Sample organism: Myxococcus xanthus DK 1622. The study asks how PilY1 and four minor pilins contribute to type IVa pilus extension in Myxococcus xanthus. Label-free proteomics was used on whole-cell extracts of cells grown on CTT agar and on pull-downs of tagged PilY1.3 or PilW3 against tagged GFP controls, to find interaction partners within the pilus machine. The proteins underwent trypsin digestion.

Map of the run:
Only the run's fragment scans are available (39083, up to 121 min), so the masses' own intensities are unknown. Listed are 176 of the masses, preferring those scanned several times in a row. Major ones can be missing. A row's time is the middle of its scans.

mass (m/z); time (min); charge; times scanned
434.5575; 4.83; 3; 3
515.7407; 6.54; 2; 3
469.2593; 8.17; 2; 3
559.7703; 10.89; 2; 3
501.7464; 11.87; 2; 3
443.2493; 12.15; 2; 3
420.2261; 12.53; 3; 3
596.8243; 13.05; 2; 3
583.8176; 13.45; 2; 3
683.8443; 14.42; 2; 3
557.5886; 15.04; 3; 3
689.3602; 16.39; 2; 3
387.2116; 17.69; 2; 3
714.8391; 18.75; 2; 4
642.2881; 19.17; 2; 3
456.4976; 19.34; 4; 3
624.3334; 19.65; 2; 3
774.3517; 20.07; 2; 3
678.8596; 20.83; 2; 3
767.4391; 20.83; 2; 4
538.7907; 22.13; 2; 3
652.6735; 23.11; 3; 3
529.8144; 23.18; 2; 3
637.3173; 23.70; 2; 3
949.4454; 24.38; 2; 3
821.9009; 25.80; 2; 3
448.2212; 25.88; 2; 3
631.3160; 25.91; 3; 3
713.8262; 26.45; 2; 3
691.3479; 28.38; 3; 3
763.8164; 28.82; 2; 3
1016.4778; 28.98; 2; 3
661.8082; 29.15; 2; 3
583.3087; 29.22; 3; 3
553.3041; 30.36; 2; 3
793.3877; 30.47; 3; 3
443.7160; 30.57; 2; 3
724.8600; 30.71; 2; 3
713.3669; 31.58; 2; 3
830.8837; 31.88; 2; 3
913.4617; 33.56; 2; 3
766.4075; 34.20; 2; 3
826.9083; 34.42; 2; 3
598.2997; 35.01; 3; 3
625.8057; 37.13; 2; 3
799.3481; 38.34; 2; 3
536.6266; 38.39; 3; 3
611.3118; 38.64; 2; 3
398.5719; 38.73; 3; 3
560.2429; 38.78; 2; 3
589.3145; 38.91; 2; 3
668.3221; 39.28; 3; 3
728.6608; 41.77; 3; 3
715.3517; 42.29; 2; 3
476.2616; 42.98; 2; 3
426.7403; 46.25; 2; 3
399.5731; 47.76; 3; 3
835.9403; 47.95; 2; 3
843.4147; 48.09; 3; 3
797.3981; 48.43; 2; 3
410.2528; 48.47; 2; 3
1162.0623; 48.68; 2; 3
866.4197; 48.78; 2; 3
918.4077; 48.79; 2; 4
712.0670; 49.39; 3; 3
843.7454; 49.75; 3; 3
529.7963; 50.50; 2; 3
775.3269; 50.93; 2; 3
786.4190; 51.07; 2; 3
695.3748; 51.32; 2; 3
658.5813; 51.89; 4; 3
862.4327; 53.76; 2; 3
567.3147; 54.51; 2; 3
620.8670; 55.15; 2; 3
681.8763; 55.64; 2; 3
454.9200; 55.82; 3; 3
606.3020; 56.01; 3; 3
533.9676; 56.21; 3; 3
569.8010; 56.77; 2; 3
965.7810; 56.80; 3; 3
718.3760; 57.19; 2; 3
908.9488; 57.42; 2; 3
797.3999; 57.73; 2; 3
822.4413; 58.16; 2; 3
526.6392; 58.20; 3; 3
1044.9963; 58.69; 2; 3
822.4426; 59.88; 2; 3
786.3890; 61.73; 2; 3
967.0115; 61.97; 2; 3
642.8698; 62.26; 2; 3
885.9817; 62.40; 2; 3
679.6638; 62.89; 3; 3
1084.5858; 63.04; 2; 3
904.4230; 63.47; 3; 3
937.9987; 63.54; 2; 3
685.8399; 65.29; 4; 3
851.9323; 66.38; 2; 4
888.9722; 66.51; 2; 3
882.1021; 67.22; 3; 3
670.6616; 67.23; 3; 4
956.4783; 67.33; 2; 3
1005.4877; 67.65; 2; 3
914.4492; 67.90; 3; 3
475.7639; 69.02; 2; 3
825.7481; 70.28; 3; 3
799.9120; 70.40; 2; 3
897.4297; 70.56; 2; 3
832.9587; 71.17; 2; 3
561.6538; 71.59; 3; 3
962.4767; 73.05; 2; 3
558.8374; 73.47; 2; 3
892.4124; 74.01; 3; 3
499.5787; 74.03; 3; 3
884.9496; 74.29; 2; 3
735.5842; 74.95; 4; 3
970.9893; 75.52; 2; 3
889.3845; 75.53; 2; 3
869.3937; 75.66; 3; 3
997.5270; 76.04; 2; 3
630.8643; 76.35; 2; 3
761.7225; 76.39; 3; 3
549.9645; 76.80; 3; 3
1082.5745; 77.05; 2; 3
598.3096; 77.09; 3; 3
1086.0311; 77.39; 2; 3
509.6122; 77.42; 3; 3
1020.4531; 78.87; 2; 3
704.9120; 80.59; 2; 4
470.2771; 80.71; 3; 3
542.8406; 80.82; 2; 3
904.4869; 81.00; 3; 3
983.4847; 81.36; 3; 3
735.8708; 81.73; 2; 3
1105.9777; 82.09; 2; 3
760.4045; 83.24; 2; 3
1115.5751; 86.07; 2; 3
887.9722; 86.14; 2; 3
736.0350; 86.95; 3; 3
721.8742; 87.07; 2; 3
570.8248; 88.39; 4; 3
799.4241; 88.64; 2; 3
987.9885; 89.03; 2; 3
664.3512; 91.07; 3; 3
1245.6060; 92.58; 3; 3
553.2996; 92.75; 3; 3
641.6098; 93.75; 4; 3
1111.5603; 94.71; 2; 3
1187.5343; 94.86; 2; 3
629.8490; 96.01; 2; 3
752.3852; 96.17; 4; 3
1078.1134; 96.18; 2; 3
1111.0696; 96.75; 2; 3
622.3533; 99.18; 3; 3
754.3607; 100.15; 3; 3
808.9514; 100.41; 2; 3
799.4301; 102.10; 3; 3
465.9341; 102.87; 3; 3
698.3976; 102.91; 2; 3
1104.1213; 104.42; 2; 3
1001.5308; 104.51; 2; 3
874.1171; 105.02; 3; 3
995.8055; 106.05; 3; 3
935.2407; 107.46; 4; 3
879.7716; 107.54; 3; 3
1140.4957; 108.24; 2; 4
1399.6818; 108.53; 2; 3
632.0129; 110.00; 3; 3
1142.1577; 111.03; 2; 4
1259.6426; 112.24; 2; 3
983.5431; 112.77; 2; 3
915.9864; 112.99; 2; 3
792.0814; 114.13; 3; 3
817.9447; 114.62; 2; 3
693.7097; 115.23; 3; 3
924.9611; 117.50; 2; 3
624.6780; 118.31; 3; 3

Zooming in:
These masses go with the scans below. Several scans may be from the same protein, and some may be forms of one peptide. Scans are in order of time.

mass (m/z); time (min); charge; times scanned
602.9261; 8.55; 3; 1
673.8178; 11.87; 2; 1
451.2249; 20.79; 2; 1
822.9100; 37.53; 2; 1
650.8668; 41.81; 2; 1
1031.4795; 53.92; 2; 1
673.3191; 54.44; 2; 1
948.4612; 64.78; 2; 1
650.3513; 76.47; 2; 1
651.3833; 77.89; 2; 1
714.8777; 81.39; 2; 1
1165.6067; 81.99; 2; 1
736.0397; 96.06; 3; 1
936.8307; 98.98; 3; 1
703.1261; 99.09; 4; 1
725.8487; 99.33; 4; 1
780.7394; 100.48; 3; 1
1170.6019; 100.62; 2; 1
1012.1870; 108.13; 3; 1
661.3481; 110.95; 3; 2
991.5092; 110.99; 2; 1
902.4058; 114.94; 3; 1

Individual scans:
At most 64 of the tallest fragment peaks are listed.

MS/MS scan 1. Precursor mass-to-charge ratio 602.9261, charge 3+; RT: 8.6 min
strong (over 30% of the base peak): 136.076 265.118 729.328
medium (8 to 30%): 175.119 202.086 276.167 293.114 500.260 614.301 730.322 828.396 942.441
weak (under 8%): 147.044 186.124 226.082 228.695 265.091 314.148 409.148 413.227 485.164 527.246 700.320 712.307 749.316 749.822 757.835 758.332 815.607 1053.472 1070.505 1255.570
Annotated peaks:
m/z 136.08: immonium Y
m/z 175.12: y(1)
m/z 265.12: a(2)
m/z 276.17: y(2)
m/z 293.11: b(2)
m/z 314.15: int AQN
m/z 413.23: y(3)
m/z 500.26: y(4)
m/z 614.30: y(5)
m/z 700.32: y(14) 2+
m/z 712.31: y(6)-NH3
m/z 729.33: y(6)
m/z 749.32: y(15)-NH3 2+
m/z 749.82: y(15)-NH3 2+ iso1
m/z 757.84: y(15) 2+
m/z 758.33: y(15) 2+ iso1
m/z 828.40: y(7)
m/z 942.44: y(8)
m/z 1053.47: y(9)-NH3
m/z 1070.51: y(9)
m/z 1255.57: y(12)
Candidate: YEN[Deamidated]GSGGAQNVDNSHTR
Assignment confidence: 90%

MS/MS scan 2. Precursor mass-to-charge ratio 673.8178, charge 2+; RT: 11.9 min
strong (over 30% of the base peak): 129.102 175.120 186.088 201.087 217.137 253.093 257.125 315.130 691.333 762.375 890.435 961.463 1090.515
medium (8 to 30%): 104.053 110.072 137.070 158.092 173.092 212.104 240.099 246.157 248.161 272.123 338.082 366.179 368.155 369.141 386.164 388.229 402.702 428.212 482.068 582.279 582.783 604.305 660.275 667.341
Annotated peaks:
m/z 158.09: a(2)
m/z 173.09: int AE-CO
m/z 175.12: y(1)
m/z 186.09: b(2)
m/z 201.09: int AE
m/z 240.10: b(3)-NH3
m/z 246.16: y(2)
m/z 257.13: b(3)
m/z 272.12: int AEA
m/z 315.13: int NAE
m/z 368.16: b(4)-H2O
m/z 369.14: b(4)-NH3
m/z 386.16: b(4)
m/z 388.23: y(4)
m/z 604.31: y(6)
m/z 691.33: y(7)
m/z 762.38: y(8)
m/z 890.44: y(9)
m/z 961.46: y(10)
m/z 1090.52: y(11)
Candidate: ANAEAQASSEAAAR
Assignment confidence: 99%

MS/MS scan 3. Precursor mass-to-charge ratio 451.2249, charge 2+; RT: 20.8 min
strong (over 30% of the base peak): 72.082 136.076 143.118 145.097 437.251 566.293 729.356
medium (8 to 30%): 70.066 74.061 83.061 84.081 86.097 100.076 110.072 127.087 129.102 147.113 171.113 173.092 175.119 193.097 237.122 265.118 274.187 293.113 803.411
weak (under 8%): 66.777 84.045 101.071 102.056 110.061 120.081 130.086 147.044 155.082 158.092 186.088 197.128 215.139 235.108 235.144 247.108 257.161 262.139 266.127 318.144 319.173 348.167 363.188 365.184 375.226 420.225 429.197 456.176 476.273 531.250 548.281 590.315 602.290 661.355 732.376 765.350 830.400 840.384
Annotated peaks:
m/z 72.08: immonium V
m/z 74.06: immonium T
m/z 84.05: immonium E-H2O
m/z 102.06: immonium E
m/z 136.08: immonium Y
m/z 145.10: a(2)
m/z 155.08: b(2)-H2O
m/z 158.09: y(1)-NH3
m/z 173.09: b(2)
m/z 175.12: y(1)
m/z 237.12: int TY-CO
m/z 247.11: int TY-H2O
m/z 257.16: y(2)-NH3
m/z 265.12: int TY
m/z 274.19: y(2)
m/z 293.11: int YE
m/z 318.14: b(3)-H2O
m/z 365.18: y(5) 2+
m/z 420.23: y(3)-NH3
m/z 437.25: y(3)
m/z 456.18: int YEY
m/z 548.28: y(4)-H2O
m/z 566.29: y(4)
m/z 729.36: y(5)
m/z 830.40: y(6)
Candidate: ATYEYVR
Assignment confidence: 99%

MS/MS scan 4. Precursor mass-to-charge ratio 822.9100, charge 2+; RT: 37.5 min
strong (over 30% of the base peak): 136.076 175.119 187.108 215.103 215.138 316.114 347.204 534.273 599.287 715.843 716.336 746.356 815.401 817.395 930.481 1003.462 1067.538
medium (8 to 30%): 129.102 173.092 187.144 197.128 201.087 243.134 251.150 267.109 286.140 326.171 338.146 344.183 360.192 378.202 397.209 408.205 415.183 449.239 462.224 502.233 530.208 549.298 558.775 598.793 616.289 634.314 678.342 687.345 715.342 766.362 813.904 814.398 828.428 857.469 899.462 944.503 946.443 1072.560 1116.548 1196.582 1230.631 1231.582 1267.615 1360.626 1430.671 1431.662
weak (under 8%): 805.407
Annotated peaks:
m/z 136.08: immonium Y
m/z 173.09: int TA
m/z 175.12: y(1)
m/z 187.14: a(2)
m/z 197.13: b(2)-H2O
m/z 201.09: int AE
m/z 215.14: b(2)
m/z 251.15: int HL
m/z 267.11: int EH
m/z 338.15: int AEH
m/z 347.20: y(3)
m/z 360.19: b(3)-H2O
m/z 378.20: b(3)
m/z 449.24: b(4)
m/z 462.22: y(4)
m/z 534.27: y(9) 2+
m/z 598.79: y(10) 2+
m/z 599.29: y(5)
m/z 634.31: y(11) 2+
m/z 687.35: a(6)
m/z 715.34: b(6)
m/z 715.84: y(12) 2+
m/z 746.36: y(6)
m/z 766.36: y(13) 2+
m/z 813.90: p-H2O 2+
m/z 814.40: p-NH3 2+
m/z 817.40: y(7)
m/z 828.43: b(7)
m/z 899.46: b(8)
m/z 930.48: y(8)
m/z 1067.54: y(9)
m/z 1196.58: y(10)
m/z 1267.62: y(11)
m/z 1430.67: y(12)
Candidate: LTYAEHLAFHDTAR
Assignment confidence: 99%
Apparently also in the isolation window: DVAEDIGMHESTVSR (2+), giving b(2) 215.10, b(3) 286.14, b(4) 415.18, b(5) 530.21, y(5) 549.30, y(6) 678.34, y(7) 815.40, y(8) 946.44, y(9) 1003.46, y(10) 1116.55

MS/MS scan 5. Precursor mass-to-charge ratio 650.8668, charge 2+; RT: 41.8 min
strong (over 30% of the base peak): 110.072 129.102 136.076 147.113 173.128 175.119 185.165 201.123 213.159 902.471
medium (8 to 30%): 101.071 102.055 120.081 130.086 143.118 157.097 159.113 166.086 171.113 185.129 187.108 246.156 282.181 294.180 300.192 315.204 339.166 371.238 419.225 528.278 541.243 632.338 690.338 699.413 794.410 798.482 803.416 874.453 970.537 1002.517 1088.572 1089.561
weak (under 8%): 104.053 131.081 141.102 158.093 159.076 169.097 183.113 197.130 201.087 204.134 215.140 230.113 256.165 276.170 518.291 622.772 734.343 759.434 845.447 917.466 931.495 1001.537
Annotated peaks:
m/z 129.10: y(1)-H2O
m/z 130.09: y(1)-NH3
m/z 147.11: y(1)
m/z 185.17: a(2)
m/z 187.11: y(2)-NH3
m/z 204.13: y(2)
m/z 213.16: b(2)
m/z 282.18: b(3)-H2O
m/z 300.19: b(3)
m/z 419.23: y(5)
m/z 518.29: y(6)
m/z 632.34: y(7)
m/z 845.45: y(9)
m/z 902.47: y(10)
m/z 1001.54: y(11)
m/z 1088.57: y(12)
Candidate: VISVGNVNVGGTGK
Assignment confidence: 99%

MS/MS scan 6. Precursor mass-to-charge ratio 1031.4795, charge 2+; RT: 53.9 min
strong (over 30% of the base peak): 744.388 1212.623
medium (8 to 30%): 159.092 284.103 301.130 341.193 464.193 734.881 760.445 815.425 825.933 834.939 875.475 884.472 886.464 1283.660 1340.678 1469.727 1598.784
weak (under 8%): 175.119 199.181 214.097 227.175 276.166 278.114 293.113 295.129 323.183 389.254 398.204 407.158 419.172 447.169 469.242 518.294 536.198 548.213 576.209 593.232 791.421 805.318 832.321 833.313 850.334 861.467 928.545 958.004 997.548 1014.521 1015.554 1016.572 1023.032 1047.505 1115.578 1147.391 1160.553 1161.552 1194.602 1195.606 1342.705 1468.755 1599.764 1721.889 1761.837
Annotated peaks:
m/z 159.09: immonium W
m/z 175.12: y(1)
m/z 276.17: y(2)
m/z 278.11: int NY
m/z 284.10: b(2)-NH3
m/z 293.11: int YE
m/z 301.13: b(2)
m/z 389.25: y(3)
m/z 398.20: int APTQ
m/z 407.16: int NYE
m/z 447.17: b(3)-NH3
m/z 464.19: b(3)
m/z 469.24: int PTQAA
m/z 518.29: y(4)
m/z 536.20: int NYEE
m/z 576.21: b(4)-NH3
m/z 593.23: b(4)
m/z 744.39: y(6)
m/z 815.43: y(7)
m/z 832.32: b(7)-H2O
m/z 833.31: b(7)-NH3
m/z 850.33: b(7)
m/z 886.46: y(8)
m/z 1014.52: y(9)
m/z 1115.58: y(10)
m/z 1194.60: y(11)-H2O
m/z 1195.61: y(11)-NH3
m/z 1212.62: y(11)
m/z 1283.66: y(12)
m/z 1340.68: y(13)
m/z 1469.73: y(14)
m/z 1761.84: y(16)
Candidate: WNYEEGAPTQAAPEELTR
Assignment confidence: 99%

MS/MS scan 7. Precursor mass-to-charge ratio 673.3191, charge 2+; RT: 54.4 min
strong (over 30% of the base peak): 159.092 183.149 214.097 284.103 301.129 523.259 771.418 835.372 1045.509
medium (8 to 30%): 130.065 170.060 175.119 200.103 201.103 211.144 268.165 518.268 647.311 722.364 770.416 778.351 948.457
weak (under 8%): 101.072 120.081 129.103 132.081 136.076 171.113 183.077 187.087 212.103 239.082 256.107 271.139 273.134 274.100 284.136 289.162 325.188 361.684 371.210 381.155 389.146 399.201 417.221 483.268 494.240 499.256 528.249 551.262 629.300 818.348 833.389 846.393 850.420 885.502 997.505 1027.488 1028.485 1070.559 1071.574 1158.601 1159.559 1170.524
Annotated peaks:
m/z 101.07: immonium Q
m/z 159.09: immonium W
m/z 171.11: int LG
m/z 175.12: y(1)
m/z 183.15: int PL-CO
m/z 211.14: int PL
m/z 212.10: int NP
m/z 268.17: int PLG
m/z 273.13: a(2)
m/z 284.10: b(2)-NH3
m/z 289.16: y(2)
m/z 301.13: b(2)
m/z 325.19: int NPL
m/z 381.16: b(3)-NH3
m/z 417.22: y(3)
m/z 494.24: b(4)-NH3
m/z 518.27: y(4)
m/z 523.26: y(9) 2+
m/z 528.25: int PLGME
m/z 551.26: b(5)-NH3
m/z 629.30: y(5)-H2O
m/z 647.31: y(5)
m/z 778.35: y(6)
m/z 818.35: y(7)-NH3
m/z 835.37: y(7)
m/z 948.46: y(8)
m/z 1028.49: y(9)-NH3
m/z 1045.51: y(9)
m/z 1159.56: y(10)
Candidate: WNPLGMETQNR
Assignment confidence: 99%

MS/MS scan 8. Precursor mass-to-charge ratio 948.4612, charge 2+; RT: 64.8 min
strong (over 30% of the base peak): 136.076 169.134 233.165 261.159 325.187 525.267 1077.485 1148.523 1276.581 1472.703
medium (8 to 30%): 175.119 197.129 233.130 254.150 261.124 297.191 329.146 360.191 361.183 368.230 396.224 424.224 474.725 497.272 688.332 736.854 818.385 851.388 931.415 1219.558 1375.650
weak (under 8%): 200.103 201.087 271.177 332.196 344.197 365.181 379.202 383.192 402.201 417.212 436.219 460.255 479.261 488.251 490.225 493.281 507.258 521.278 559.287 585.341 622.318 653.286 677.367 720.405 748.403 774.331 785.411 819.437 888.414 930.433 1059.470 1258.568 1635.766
Annotated peaks:
m/z 136.08: immonium Y
m/z 169.13: int PV-CO
m/z 175.12: y(1)
m/z 197.13: int PV
m/z 200.10: int GAA
m/z 201.09: int AE
m/z 233.13: int YP-CO
m/z 233.17: a(2)
m/z 254.15: int PVG
m/z 261.12: int YP
m/z 261.16: b(2)
m/z 325.19: int PVGA
m/z 329.15: int GAAE
m/z 360.19: int YPV
m/z 361.18: y(3)
m/z 396.22: a(3)
m/z 417.21: int YPVG
m/z 424.22: b(3)
m/z 474.73: y(8) 2+
m/z 490.23: y(4)
m/z 493.28: a(4)
m/z 521.28: b(4)
m/z 525.27: int PVGAAE
m/z 653.29: y(5)
m/z 677.37: b(6)
m/z 688.33: y(13) 2+
m/z 720.41: a(7)
m/z 736.85: y(14) 2+
m/z 748.40: b(7)
m/z 818.39: y(15) 2+
m/z 819.44: b(8)
m/z 851.39: y(7)
m/z 930.43: y(8)-H2O
m/z 931.42: y(8)-NH3
m/z 1059.47: y(9)-H2O
m/z 1077.49: y(9)
m/z 1148.52: y(10)
m/z 1219.56: y(11)
m/z 1258.57: y(12)-H2O
m/z 1276.58: y(12)
m/z 1375.65: y(13)
m/z 1472.70: y(14)
m/z 1635.77: y(15)
Candidate: FLYPVGAAEPPTYEGER
Assignment confidence: 99%

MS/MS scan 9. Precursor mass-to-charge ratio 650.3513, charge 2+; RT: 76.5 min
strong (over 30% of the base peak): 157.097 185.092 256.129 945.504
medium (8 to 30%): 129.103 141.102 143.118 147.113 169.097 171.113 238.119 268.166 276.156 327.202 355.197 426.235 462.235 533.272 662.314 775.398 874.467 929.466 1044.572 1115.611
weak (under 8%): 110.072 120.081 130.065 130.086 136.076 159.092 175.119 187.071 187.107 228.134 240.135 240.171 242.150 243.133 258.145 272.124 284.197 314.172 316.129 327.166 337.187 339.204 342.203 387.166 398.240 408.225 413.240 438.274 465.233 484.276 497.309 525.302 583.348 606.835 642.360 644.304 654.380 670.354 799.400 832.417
Annotated peaks:
m/z 129.10: y(1)-H2O
m/z 130.09: y(1)-NH3
m/z 141.10: int PA-CO
m/z 143.12: int AV-CO
m/z 147.11: y(1)
m/z 157.10: a(2)
m/z 159.09: immonium W
m/z 169.10: int PA
m/z 171.11: int AV
m/z 185.09: b(2)
m/z 228.13: a(3)
m/z 238.12: b(3)-H2O
m/z 242.15: int AVA
m/z 243.13: int LE
m/z 256.13: b(3)
m/z 258.15: y(2)-H2O
m/z 268.17: int PAV
m/z 276.16: y(2)
m/z 284.20: int AVL
m/z 314.17: int LEA
m/z 316.13: int WE
m/z 327.20: a(4)
m/z 337.19: b(4)-H2O
m/z 339.20: int PAVA
m/z 342.20: int VLE
m/z 355.20: b(4)
m/z 387.17: int EAW
m/z 398.24: a(5)
m/z 408.23: b(5)-H2O
m/z 413.24: int AVLE
m/z 426.24: b(5)
m/z 438.27: int PAVAV
m/z 462.24: y(3)
m/z 497.31: a(6)
m/z 525.30: b(6)
m/z 533.27: y(4)
m/z 606.84: y(11) 2+
m/z 644.30: y(5)-H2O
m/z 662.31: y(5)
m/z 775.40: y(6)
m/z 874.47: y(7)
m/z 945.50: y(8)
m/z 1044.57: y(9)
m/z 1115.61: y(10)
Candidate: SPAVAVLEAWEK
Assignment confidence: 99%

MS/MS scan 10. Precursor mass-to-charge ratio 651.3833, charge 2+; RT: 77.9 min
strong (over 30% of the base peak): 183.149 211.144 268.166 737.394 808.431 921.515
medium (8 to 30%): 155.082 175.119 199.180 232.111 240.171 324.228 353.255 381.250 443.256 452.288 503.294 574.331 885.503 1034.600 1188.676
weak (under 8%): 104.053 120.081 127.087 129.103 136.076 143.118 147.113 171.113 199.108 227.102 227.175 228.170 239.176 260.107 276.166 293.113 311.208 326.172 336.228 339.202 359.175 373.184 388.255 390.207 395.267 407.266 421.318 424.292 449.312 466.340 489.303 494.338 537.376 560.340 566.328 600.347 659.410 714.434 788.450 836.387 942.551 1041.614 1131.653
Annotated peaks:
m/z 127.09: int GP-CO
m/z 136.08: immonium Y
m/z 143.12: a(2)
m/z 155.08: int GP
m/z 171.11: b(2)
m/z 175.12: y(1)
m/z 183.15: int PI-CO
m/z 211.14: int PI
m/z 240.17: a(3)
m/z 268.17: b(3)
m/z 276.17: y(2)
m/z 324.23: int PIL
m/z 353.26: a(4)
m/z 373.18: y(3)-NH3
m/z 381.25: b(4)
m/z 390.21: y(3)
m/z 395.27: int PILA
m/z 466.34: a(5)
m/z 494.34: b(5)
m/z 503.29: y(4)
m/z 566.33: y(10) 2+
m/z 574.33: y(5)
m/z 737.39: y(6)
m/z 808.43: y(7)
m/z 921.52: y(8)
m/z 1034.60: y(9)
m/z 1131.65: y(10)
m/z 1188.68: y(11)
Candidate: IGPILAYALNTR
Assignment confidence: 99%
Apparently also in the isolation window: ILYEMEGMTPEVATGALK (3+), giving y(1) 147.11, b(2) 227.18, y(4) 388.26, y(5) 489.30, y(6) 560.34, y(7) 659.41, y(8) 788.45, b(7) 836.39, y(9) 885.50

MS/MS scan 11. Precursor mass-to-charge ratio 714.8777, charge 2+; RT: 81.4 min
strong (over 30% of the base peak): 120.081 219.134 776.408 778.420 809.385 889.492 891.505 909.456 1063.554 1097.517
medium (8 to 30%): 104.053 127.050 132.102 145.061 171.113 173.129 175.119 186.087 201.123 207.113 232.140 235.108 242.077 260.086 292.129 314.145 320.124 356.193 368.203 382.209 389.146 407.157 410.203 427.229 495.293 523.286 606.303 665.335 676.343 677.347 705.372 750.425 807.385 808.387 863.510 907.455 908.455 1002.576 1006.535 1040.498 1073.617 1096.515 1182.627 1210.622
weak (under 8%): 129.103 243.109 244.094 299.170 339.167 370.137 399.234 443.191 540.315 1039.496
Annotated peaks:
m/z 120.08: immonium F
m/z 132.10: y(1)
m/z 201.12: y(2)-H2O
m/z 219.13: y(2)
m/z 292.13: int GFS
m/z 320.12: int DGF
m/z 368.20: b(3)
m/z 407.16: int DGFS
m/z 665.34: b(6)
m/z 750.43: a(7)
m/z 778.42: b(7)
m/z 863.51: a(8)
m/z 891.51: b(8)
m/z 1006.54: b(9)
m/z 1063.55: b(10)
m/z 1182.63: a(11)
m/z 1210.62: b(11)
Candidate: NPRPEALLDGFSL
Assignment confidence: 99%

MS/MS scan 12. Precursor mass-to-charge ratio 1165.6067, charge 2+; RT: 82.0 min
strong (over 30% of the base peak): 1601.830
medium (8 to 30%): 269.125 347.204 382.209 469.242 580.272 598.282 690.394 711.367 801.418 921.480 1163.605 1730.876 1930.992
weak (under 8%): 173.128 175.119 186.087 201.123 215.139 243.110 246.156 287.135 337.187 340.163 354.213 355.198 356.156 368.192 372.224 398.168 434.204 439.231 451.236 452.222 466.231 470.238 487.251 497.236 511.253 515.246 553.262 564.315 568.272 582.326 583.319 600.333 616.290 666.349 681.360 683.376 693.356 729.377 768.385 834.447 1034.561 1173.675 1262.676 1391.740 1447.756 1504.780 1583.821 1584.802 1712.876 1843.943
Annotated peaks:
m/z 173.13: int IS-CO
m/z 175.12: y(1)
m/z 186.09: b(3)
m/z 201.12: int IS
m/z 215.14: int TI
m/z 243.11: int GGQ
m/z 246.16: y(2)
m/z 269.13: b(4)-H2O
m/z 287.14: b(4)
m/z 340.16: int PGGQ
m/z 347.20: y(3)
m/z 382.21: b(5)-H2O
m/z 439.23: int PGGQV
m/z 469.24: b(6)-H2O
m/z 487.25: b(6)
m/z 568.27: int PGGQVE
m/z 582.33: b(7)-H2O
m/z 600.33: b(7)
m/z 690.39: y(6)
m/z 711.37: b(8)-H2O
m/z 729.38: b(8)
m/z 801.42: y(16) 2+
m/z 834.45: y(8)
m/z 921.48: y(9)
m/z 1034.56: y(10)
m/z 1163.61: y(11)
m/z 1262.68: y(12)
m/z 1447.76: y(14)
m/z 1504.78: y(15)
m/z 1583.82: y(16)-H2O
m/z 1584.80: y(16)-NH3
m/z 1601.83: y(16)
m/z 1712.88: y(17)-H2O
m/z 1730.88: y(17)
m/z 1843.94: y(18)
m/z 1930.99: y(19)
Candidate: GGATISLEPGGQVELSGSPFVTAR
Assignment confidence: 99%

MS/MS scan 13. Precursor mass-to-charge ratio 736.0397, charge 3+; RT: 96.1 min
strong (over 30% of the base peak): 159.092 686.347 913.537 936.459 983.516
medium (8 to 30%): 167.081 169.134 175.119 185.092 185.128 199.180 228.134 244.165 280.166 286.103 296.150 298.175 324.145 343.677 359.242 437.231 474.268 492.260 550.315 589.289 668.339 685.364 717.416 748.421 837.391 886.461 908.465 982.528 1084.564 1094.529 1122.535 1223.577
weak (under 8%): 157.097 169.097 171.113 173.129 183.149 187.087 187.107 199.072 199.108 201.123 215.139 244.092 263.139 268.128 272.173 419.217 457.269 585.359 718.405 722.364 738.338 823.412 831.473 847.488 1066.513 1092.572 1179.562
Annotated peaks: none made
Candidate: no confident match

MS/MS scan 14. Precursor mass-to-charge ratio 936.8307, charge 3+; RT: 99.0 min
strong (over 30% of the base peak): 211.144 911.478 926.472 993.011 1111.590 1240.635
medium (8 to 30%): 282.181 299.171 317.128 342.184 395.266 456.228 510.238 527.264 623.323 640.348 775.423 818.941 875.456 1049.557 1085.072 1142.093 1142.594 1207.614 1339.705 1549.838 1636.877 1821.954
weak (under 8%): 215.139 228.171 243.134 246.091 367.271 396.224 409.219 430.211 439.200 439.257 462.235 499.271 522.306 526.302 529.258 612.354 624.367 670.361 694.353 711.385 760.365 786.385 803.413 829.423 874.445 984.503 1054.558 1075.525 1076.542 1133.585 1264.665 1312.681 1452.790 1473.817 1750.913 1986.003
Annotated peaks:
m/z 211.14: int PL
m/z 246.09: int MN
m/z 282.18: b(3)
m/z 299.17: int NAL
m/z 317.13: int MNA
m/z 342.18: int PLM
m/z 367.27: a(4)
m/z 395.27: b(4)
m/z 409.22: y(3)
m/z 430.21: int LMNA
m/z 439.26: int PIVE
m/z 456.23: int PLMN
m/z 462.24: int NALY
m/z 522.31: y(4)
m/z 526.30: b(5)
m/z 527.26: int PLMNA
m/z 612.35: a(6)
m/z 623.32: b(6)-NH3
m/z 640.35: b(6)
m/z 670.36: y(12) 2+
m/z 694.35: b(7)-NH3
m/z 711.39: b(7)
m/z 775.42: y(14) 2+
m/z 818.94: y(15) 2+
m/z 829.42: y(7)
m/z 875.46: y(24) 3+
m/z 911.48: y(17) 2+
m/z 926.47: y(8)
m/z 984.50: y(18)-NH3 2+
m/z 993.01: y(18) 2+
m/z 1049.56: y(19) 2+
m/z 1054.56: y(9)
m/z 1085.07: y(20) 2+
m/z 1111.59: y(10)
m/z 1133.59: y(21)-NH3 2+
m/z 1142.09: y(21) 2+
m/z 1142.59: y(21) 2+ iso1
m/z 1207.61: y(22) 2+
m/z 1240.64: y(11)
m/z 1312.68: y(24) 2+
m/z 1339.71: y(12)
m/z 1452.79: y(13)
m/z 1549.84: y(14)
m/z 1636.88: y(15)
m/z 1750.91: y(16)
m/z 1821.95: y(17)
Candidate: LAPLMNALYANSPIVEGKPSGYLSFR
Assignment confidence: 99%

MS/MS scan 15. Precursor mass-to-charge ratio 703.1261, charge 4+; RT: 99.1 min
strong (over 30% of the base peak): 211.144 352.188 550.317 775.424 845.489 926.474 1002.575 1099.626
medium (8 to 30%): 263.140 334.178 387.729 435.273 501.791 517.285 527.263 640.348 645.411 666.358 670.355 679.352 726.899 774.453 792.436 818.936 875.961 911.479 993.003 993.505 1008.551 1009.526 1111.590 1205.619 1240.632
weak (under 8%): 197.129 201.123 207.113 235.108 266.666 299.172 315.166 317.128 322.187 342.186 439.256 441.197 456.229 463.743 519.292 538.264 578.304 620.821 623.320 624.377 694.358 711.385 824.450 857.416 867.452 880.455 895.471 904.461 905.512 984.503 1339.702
Annotated peaks:
m/z 299.17: int NAL
m/z 315.17: int EGK
m/z 317.13: int MNA
m/z 322.19: y(2)
m/z 334.18: y(5)-H2O 2+
m/z 342.19: int PLM
m/z 439.26: int PIVE
m/z 456.23: int PLMN
m/z 463.74: y(8) 2+
m/z 517.29: y(14) 3+
m/z 527.26: int PLMNA
m/z 620.82: y(11) 2+
m/z 623.32: b(6)-NH3
m/z 640.35: b(6)
m/z 670.36: y(12) 2+
m/z 694.36: b(7)-NH3
m/z 711.39: b(7)
m/z 726.90: y(13) 2+
m/z 775.42: y(14) 2+
m/z 818.94: y(15) 2+
m/z 867.45: y(16)-NH3 2+
m/z 875.96: y(16) 2+
m/z 911.48: y(17) 2+
m/z 926.47: y(8)
m/z 984.50: y(18)-NH3 2+
m/z 993.00: y(18) 2+
m/z 993.51: y(18) 2+ iso1
m/z 1111.59: y(10)
m/z 1240.63: y(11)
m/z 1339.70: y(12)
Candidate: LAPLMNALYANSPIVEGKPSGYLSFR via the M+1 peak
Assignment confidence: 98%

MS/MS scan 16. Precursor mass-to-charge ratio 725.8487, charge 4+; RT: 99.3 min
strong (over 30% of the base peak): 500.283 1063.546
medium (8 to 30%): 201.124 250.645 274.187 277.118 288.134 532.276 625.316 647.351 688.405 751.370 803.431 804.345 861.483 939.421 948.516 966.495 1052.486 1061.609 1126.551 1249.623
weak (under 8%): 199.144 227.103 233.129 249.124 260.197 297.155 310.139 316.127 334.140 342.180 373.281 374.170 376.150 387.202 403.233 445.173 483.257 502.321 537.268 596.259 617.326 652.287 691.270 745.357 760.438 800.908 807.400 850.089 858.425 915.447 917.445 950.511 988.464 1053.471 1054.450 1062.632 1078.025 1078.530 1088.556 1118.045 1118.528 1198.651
Annotated peaks:
m/z 201.12: int LS
m/z 227.10: int PE
m/z 249.12: int FE-CO
m/z 250.65: y(4) 2+
m/z 274.19: y(2)
m/z 277.12: int FE
m/z 288.13: int WT
m/z 310.14: int PPD
m/z 316.13: b(3)-H2O
m/z 334.14: b(3)
m/z 374.17: int FPE
m/z 403.23: y(3)
m/z 445.17: b(4)-H2O
m/z 483.26: y(4)-NH3
m/z 500.28: y(4)
m/z 537.27: int PPDLN
m/z 647.35: y(5)
m/z 745.36: b(7)
m/z 751.37: y(19) 3+
m/z 760.44: y(6)
m/z 800.91: y(13) 2+
m/z 858.43: y(14) 2+
m/z 861.48: y(7)
m/z 915.45: y(15) 2+
m/z 939.42: b(9)-H2O
m/z 948.52: y(8)
m/z 1061.61: y(9)
m/z 1078.03: y(18) 2+
m/z 1078.53: y(18) 2+ iso1
m/z 1118.05: y(19)-NH3 2+
m/z 1126.55: y(19) 2+
m/z 1198.65: y(10)
Candidate: EGFEGKPPDLNDWTDHLSTLFPEVR via the M+1 peak
Assignment confidence: 85%
Next best: anything else 15%

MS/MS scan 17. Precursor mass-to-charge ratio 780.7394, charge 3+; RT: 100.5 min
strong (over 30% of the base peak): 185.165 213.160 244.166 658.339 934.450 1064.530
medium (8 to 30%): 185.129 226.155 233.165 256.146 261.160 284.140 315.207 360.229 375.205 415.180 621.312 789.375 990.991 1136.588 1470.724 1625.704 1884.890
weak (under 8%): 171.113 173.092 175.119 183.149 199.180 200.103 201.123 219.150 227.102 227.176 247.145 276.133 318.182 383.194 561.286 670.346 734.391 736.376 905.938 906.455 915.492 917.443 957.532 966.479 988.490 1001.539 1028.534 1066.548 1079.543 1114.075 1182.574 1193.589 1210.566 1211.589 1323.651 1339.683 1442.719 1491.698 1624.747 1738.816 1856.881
Annotated peaks:
m/z 171.11: int LG
m/z 173.09: int TA
m/z 185.17: a(2)
m/z 200.10: int AQ
m/z 213.16: b(2)
m/z 219.15: int VF-CO
m/z 226.16: y(2)-H2O
m/z 233.17: int FL-CO
m/z 244.17: y(2)
m/z 247.15: int VF
m/z 256.15: int PW-CO
m/z 261.16: int FL
m/z 284.14: int PW
m/z 318.18: int FLG
m/z 360.23: b(3)
m/z 375.21: y(3)
m/z 415.18: int MPW
m/z 561.29: y(4)
m/z 658.34: y(5)
m/z 789.38: y(6)
m/z 905.94: y(15) 2+
m/z 917.44: y(7)
m/z 934.45: y(16) 2+
m/z 988.49: y(8)
m/z 990.99: y(17) 2+
m/z 1064.53: y(18) 2+
m/z 1114.08: y(19) 2+
m/z 1491.70: y(13)
Candidate: LVFLGYRPFGTTAQMPWMPK
Assignment confidence: 99%

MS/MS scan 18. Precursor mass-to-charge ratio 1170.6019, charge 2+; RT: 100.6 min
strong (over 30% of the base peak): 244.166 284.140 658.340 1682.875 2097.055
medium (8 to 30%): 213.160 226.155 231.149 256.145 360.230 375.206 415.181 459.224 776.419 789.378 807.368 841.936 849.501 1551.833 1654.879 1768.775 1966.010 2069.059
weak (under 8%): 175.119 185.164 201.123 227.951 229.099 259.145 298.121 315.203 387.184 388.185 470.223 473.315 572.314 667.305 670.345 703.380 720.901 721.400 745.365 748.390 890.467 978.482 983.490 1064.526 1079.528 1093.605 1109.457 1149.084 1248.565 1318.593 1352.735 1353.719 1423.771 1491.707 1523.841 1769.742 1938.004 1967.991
Same neutral mass as scan 17, at another charge and at about the same time. Shared peaks include scan 17's b(2), b(3), y(2), y(3), y(5), y(6), y(13) and y(18) 2+.
Annotated peaks:
m/z 185.16: a(2)
m/z 213.16: b(2)
m/z 226.16: y(2)-H2O
m/z 229.10: int MP
m/z 244.17: y(2)
m/z 256.15: int PW-CO
m/z 284.14: int PW
m/z 360.23: b(3)
m/z 375.21: y(3)
m/z 415.18: int MPW
m/z 473.32: b(4)
m/z 658.34: y(5)
m/z 703.38: b(13)-H2O 2+
m/z 776.42: b(14) 2+
m/z 789.38: y(6)
m/z 841.94: b(15) 2+
m/z 849.50: b(7)
m/z 890.47: b(16) 2+
m/z 1064.53: y(18) 2+
m/z 1093.61: b(9)
m/z 1352.74: b(12)
m/z 1423.77: b(13)
m/z 1491.71: y(13)
m/z 1523.84: a(14)
m/z 1551.83: b(14)
m/z 1654.88: a(15)
m/z 1682.88: b(15)
m/z 1938.00: a(17)
m/z 1966.01: b(17)
m/z 2069.06: a(18)
m/z 2097.06: b(18)
Candidate: LVFLGYRPFGTTAQMPWMPK
Assignment confidence: 99%

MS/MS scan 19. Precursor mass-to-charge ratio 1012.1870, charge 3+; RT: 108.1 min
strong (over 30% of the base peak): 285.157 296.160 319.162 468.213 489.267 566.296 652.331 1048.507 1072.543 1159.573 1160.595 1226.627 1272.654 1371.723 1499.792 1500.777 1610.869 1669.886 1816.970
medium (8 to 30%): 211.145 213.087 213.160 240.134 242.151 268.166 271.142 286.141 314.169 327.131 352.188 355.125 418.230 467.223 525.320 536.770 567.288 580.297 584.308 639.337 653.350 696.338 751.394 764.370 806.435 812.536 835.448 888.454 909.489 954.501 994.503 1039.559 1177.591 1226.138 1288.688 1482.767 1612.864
Annotated peaks:
m/z 213.16: int VL
m/z 242.15: int IQ
m/z 271.14: int GNV
m/z 285.16: int LGN
m/z 296.16: b(3)-H2O
m/z 314.17: b(3)
m/z 319.16: y(3)
m/z 418.23: y(4)
m/z 467.22: b(5)-H2O
m/z 468.21: b(5)-NH3
m/z 489.27: y(5)
m/z 536.77: y(10) 2+
m/z 566.30: b(6)-H2O
m/z 567.29: b(6)-NH3
m/z 580.30: y(11) 2+
m/z 584.31: b(6)
m/z 652.33: y(6)
m/z 751.39: y(7)
m/z 835.45: y(16) 2+
m/z 888.45: y(8)
m/z 1072.54: y(10)
m/z 1159.57: y(11)
m/z 1226.14: y(23) 2+
m/z 1272.65: y(12)
m/z 1371.72: y(13)
m/z 1482.77: y(14)-NH3
m/z 1499.79: y(14)
m/z 1612.86: y(15)
m/z 1669.89: y(16)
m/z 1816.97: y(17)
Candidate: EALGNVGSTEFLFGIQVLSPSHVYAVGDK
Assignment confidence: 99%

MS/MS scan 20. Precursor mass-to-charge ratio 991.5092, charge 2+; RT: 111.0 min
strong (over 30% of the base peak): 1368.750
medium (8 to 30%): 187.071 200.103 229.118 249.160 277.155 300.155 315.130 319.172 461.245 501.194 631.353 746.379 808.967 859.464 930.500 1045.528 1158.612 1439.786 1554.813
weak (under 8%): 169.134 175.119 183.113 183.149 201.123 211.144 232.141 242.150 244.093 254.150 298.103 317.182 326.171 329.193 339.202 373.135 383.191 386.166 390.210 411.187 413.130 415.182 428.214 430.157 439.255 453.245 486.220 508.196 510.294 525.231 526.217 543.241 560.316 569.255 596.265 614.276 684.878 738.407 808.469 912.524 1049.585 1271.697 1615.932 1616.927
Annotated peaks:
m/z 175.12: y(1)
m/z 183.15: int PL-CO
m/z 187.07: int DA
m/z 200.10: int AQ
m/z 201.12: a(2)
m/z 211.14: int PL
m/z 229.12: b(2)
m/z 232.14: y(2)
m/z 242.15: int AVA
m/z 244.09: int QD
m/z 300.16: b(3)
m/z 315.13: int DAQ
m/z 319.17: y(3)
m/z 386.17: int AQDA
m/z 390.21: y(4)
m/z 411.19: b(4)-NH3
m/z 415.18: int DALD
m/z 428.21: b(4)
m/z 430.16: int DAQD
m/z 439.26: int PLLD
m/z 461.25: y(5)
m/z 510.29: int PLLDA
m/z 525.23: b(5)-H2O
m/z 526.22: b(5)-NH3
m/z 543.24: b(5)
m/z 560.32: y(6)
m/z 596.27: b(6)-H2O
m/z 614.28: b(6)
m/z 631.35: y(7)
m/z 684.88: y(14) 2+
m/z 746.38: y(8)
m/z 859.46: y(9)
m/z 930.50: y(10)
m/z 1045.53: y(11)
m/z 1158.61: y(12)
m/z 1271.70: y(13)
m/z 1368.75: y(14)
m/z 1439.79: y(15)
m/z 1554.81: y(16)
Candidate: LDAQDAPLLDALDAVAASGR
Assignment confidence: 99%

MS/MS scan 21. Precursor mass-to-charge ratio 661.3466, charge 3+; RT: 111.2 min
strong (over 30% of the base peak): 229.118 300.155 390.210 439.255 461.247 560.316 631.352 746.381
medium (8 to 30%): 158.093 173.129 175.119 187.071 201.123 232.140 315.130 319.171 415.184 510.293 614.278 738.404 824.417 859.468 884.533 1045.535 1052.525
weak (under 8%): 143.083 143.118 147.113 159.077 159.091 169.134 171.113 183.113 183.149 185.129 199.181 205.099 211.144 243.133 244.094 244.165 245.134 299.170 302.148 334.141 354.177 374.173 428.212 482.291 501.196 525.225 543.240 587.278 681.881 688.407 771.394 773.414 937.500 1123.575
The same neutral mass as scan 20, at another charge and at about the same time. Recurring here: scan 20's y(3), y(4), y(5), y(6), y(7), y(8), y(9) and y(11).
Annotated peaks:
m/z 143.08: int AA
m/z 143.12: int AV-CO
m/z 158.09: y(1)-NH3
m/z 159.08: int AS
m/z 171.11: int AV
m/z 175.12: y(1)
m/z 183.15: int PL-CO
m/z 185.13: int AL
m/z 187.07: int DA
m/z 201.12: a(2)
m/z 211.14: int PL
m/z 229.12: b(2)
m/z 232.14: y(2)
m/z 244.09: int QD
m/z 300.16: b(3)
m/z 302.15: y(3)-NH3
m/z 315.13: int DAQ
m/z 319.17: y(3)
m/z 390.21: y(4)
m/z 415.18: int DALD
m/z 428.21: b(4)
m/z 439.26: int PLLD
m/z 461.25: y(5)
m/z 510.29: int PLLDA
m/z 525.23: b(5)-H2O
m/z 543.24: b(5)
m/z 560.32: y(6)
m/z 614.28: b(6)
m/z 631.35: y(7)
m/z 746.38: y(8)
m/z 824.42: b(8)
m/z 859.47: y(9)
m/z 937.50: b(9)
m/z 1045.54: y(11)
m/z 1052.53: b(10)
Candidate: LDAQDAPLLDALDAVAASGR
Assignment confidence: 99%

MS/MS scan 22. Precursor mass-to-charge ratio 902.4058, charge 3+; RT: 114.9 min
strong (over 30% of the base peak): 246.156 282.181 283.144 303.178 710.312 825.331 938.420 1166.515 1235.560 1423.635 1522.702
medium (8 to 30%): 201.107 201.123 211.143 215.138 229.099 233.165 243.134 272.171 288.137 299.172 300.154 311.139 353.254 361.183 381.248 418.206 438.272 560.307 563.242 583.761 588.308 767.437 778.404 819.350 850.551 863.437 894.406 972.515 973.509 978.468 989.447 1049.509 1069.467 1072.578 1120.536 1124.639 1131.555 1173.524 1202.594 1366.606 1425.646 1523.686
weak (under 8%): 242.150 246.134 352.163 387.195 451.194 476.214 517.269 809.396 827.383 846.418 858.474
Annotated peaks:
m/z 246.16: y(2)
m/z 283.14: a(2)
m/z 311.14: b(2)
m/z 352.16: int FGF
m/z 361.18: y(3)
m/z 451.19: b(4)-H2O
m/z 476.21: y(4)
m/z 563.24: y(5)
m/z 583.76: y(10) 2+
m/z 710.31: y(6)
m/z 825.33: y(7)
m/z 938.42: y(8)
m/z 1069.47: y(9)
m/z 1166.52: y(10)
m/z 1425.65: b(12)
Candidate: YFGTFGFLQSYNNPMLDFSDDAR
Assignment confidence: 99%
Apparently also in the isolation window: QGLAQDDVFESIEAEVNAQVDQAVK (3+), giving b(3) 299.17, y(5) 560.31, y(8) 858.47, y(9) 972.52

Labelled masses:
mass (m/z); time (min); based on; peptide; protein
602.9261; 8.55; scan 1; YEN[Deamidated]GSGGAQNVDNSHTR; Alginate export domain-containing protein (Q1D5R1)
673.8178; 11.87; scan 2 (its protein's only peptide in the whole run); ANAEAQASSEAAAR; Response regulator receiver domain/DnaJ domain protein (Q1DCD7) (rests on one peptide)
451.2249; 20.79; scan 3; ATYEYVR; Alginate export domain-containing protein (Q1D5R1)
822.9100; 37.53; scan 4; LTYAEHLAFHDTAR; Glutamate--cysteine ligase (Q1D080)
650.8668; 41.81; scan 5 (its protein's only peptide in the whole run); VISVGNVNVGGTGK; lpxK (rests on one peptide)
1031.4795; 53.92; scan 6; WNYEEGAPTQAAPEELTR; Lipoprotein (Q1D5I7)
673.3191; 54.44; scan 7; WNPLGMETQNR; Alginate export domain-containing protein (Q1D5R1)
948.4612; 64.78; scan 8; FLYPVGAAEPPTYEGER; Glutamate--cysteine ligase (Q1D080)
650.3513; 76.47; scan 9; SPAVAVLEAWEK; Glutamate--cysteine ligase (Q1D080)
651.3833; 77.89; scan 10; IGPILAYALNTR; Alginate export domain-containing protein (Q1D5R1)
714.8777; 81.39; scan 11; NPRPEALLDGFSL; Glutamate--cysteine ligase (Q1D080)
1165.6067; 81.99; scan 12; GGATISLEPGGQVELSGSPFVTAR; Glutamate--cysteine ligase (Q1D080)
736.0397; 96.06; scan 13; not assigned; -
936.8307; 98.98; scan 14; LAPLMNALYANSPIVEGKPSGYLSFR; Glutamate--cysteine ligase (Q1D080)
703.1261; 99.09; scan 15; LAPLMNALYANSPIVEGKPSGYLSFR via the M+1 peak; Glutamate--cysteine ligase (Q1D080)
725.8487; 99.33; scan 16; EGFEGKPPDLNDWTDHLSTLFPEVR via the M+1 peak; Glutamate--cysteine ligase (Q1D080)
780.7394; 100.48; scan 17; LVFLGYRPFGTTAQMPWMPK; Glutamate--cysteine ligase (Q1D080)
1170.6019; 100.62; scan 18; LVFLGYRPFGTTAQMPWMPK; Glutamate--cysteine ligase (Q1D080)
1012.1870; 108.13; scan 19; EALGNVGSTEFLFGIQVLSPSHVYAVGDK; Lipoprotein (Q1D5I7)
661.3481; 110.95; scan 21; LDAQDAPLLDALDAVAASGR; Glutamate--cysteine ligase (Q1D080)
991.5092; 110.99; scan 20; LDAQDAPLLDALDAVAASGR; Glutamate--cysteine ligase (Q1D080)
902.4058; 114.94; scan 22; YFGTFGFLQSYNNPMLDFSDDAR; Alginate export domain-containing protein (Q1D5R1)

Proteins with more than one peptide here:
- Scans 1, 3, 7, 10 and 22: 5 peptides of Alginate export domain-containing protein (MXAN_3830, Q1D5R1). These scans cover residues 70-80, 131-160 and 254-282 of its 325 residues.
- Scans 4, 8, 9, 11, 12, 14, 15, 16, 17, 18, 20 and 21: 9 peptides of Glutamate--cysteine ligase (MXAN_5806, Q1D080). These scans cover residues 42-58, 89-112, 136-155, 204-229, 288-312, 357-370 and 401-445 of its 445 residues.
- Scans 6 and 19: 2 peptides of Lipoprotein (MXAN_3906, Q1D5I7). These scans cover residues 470-487 and 533-561 of its 652 residues.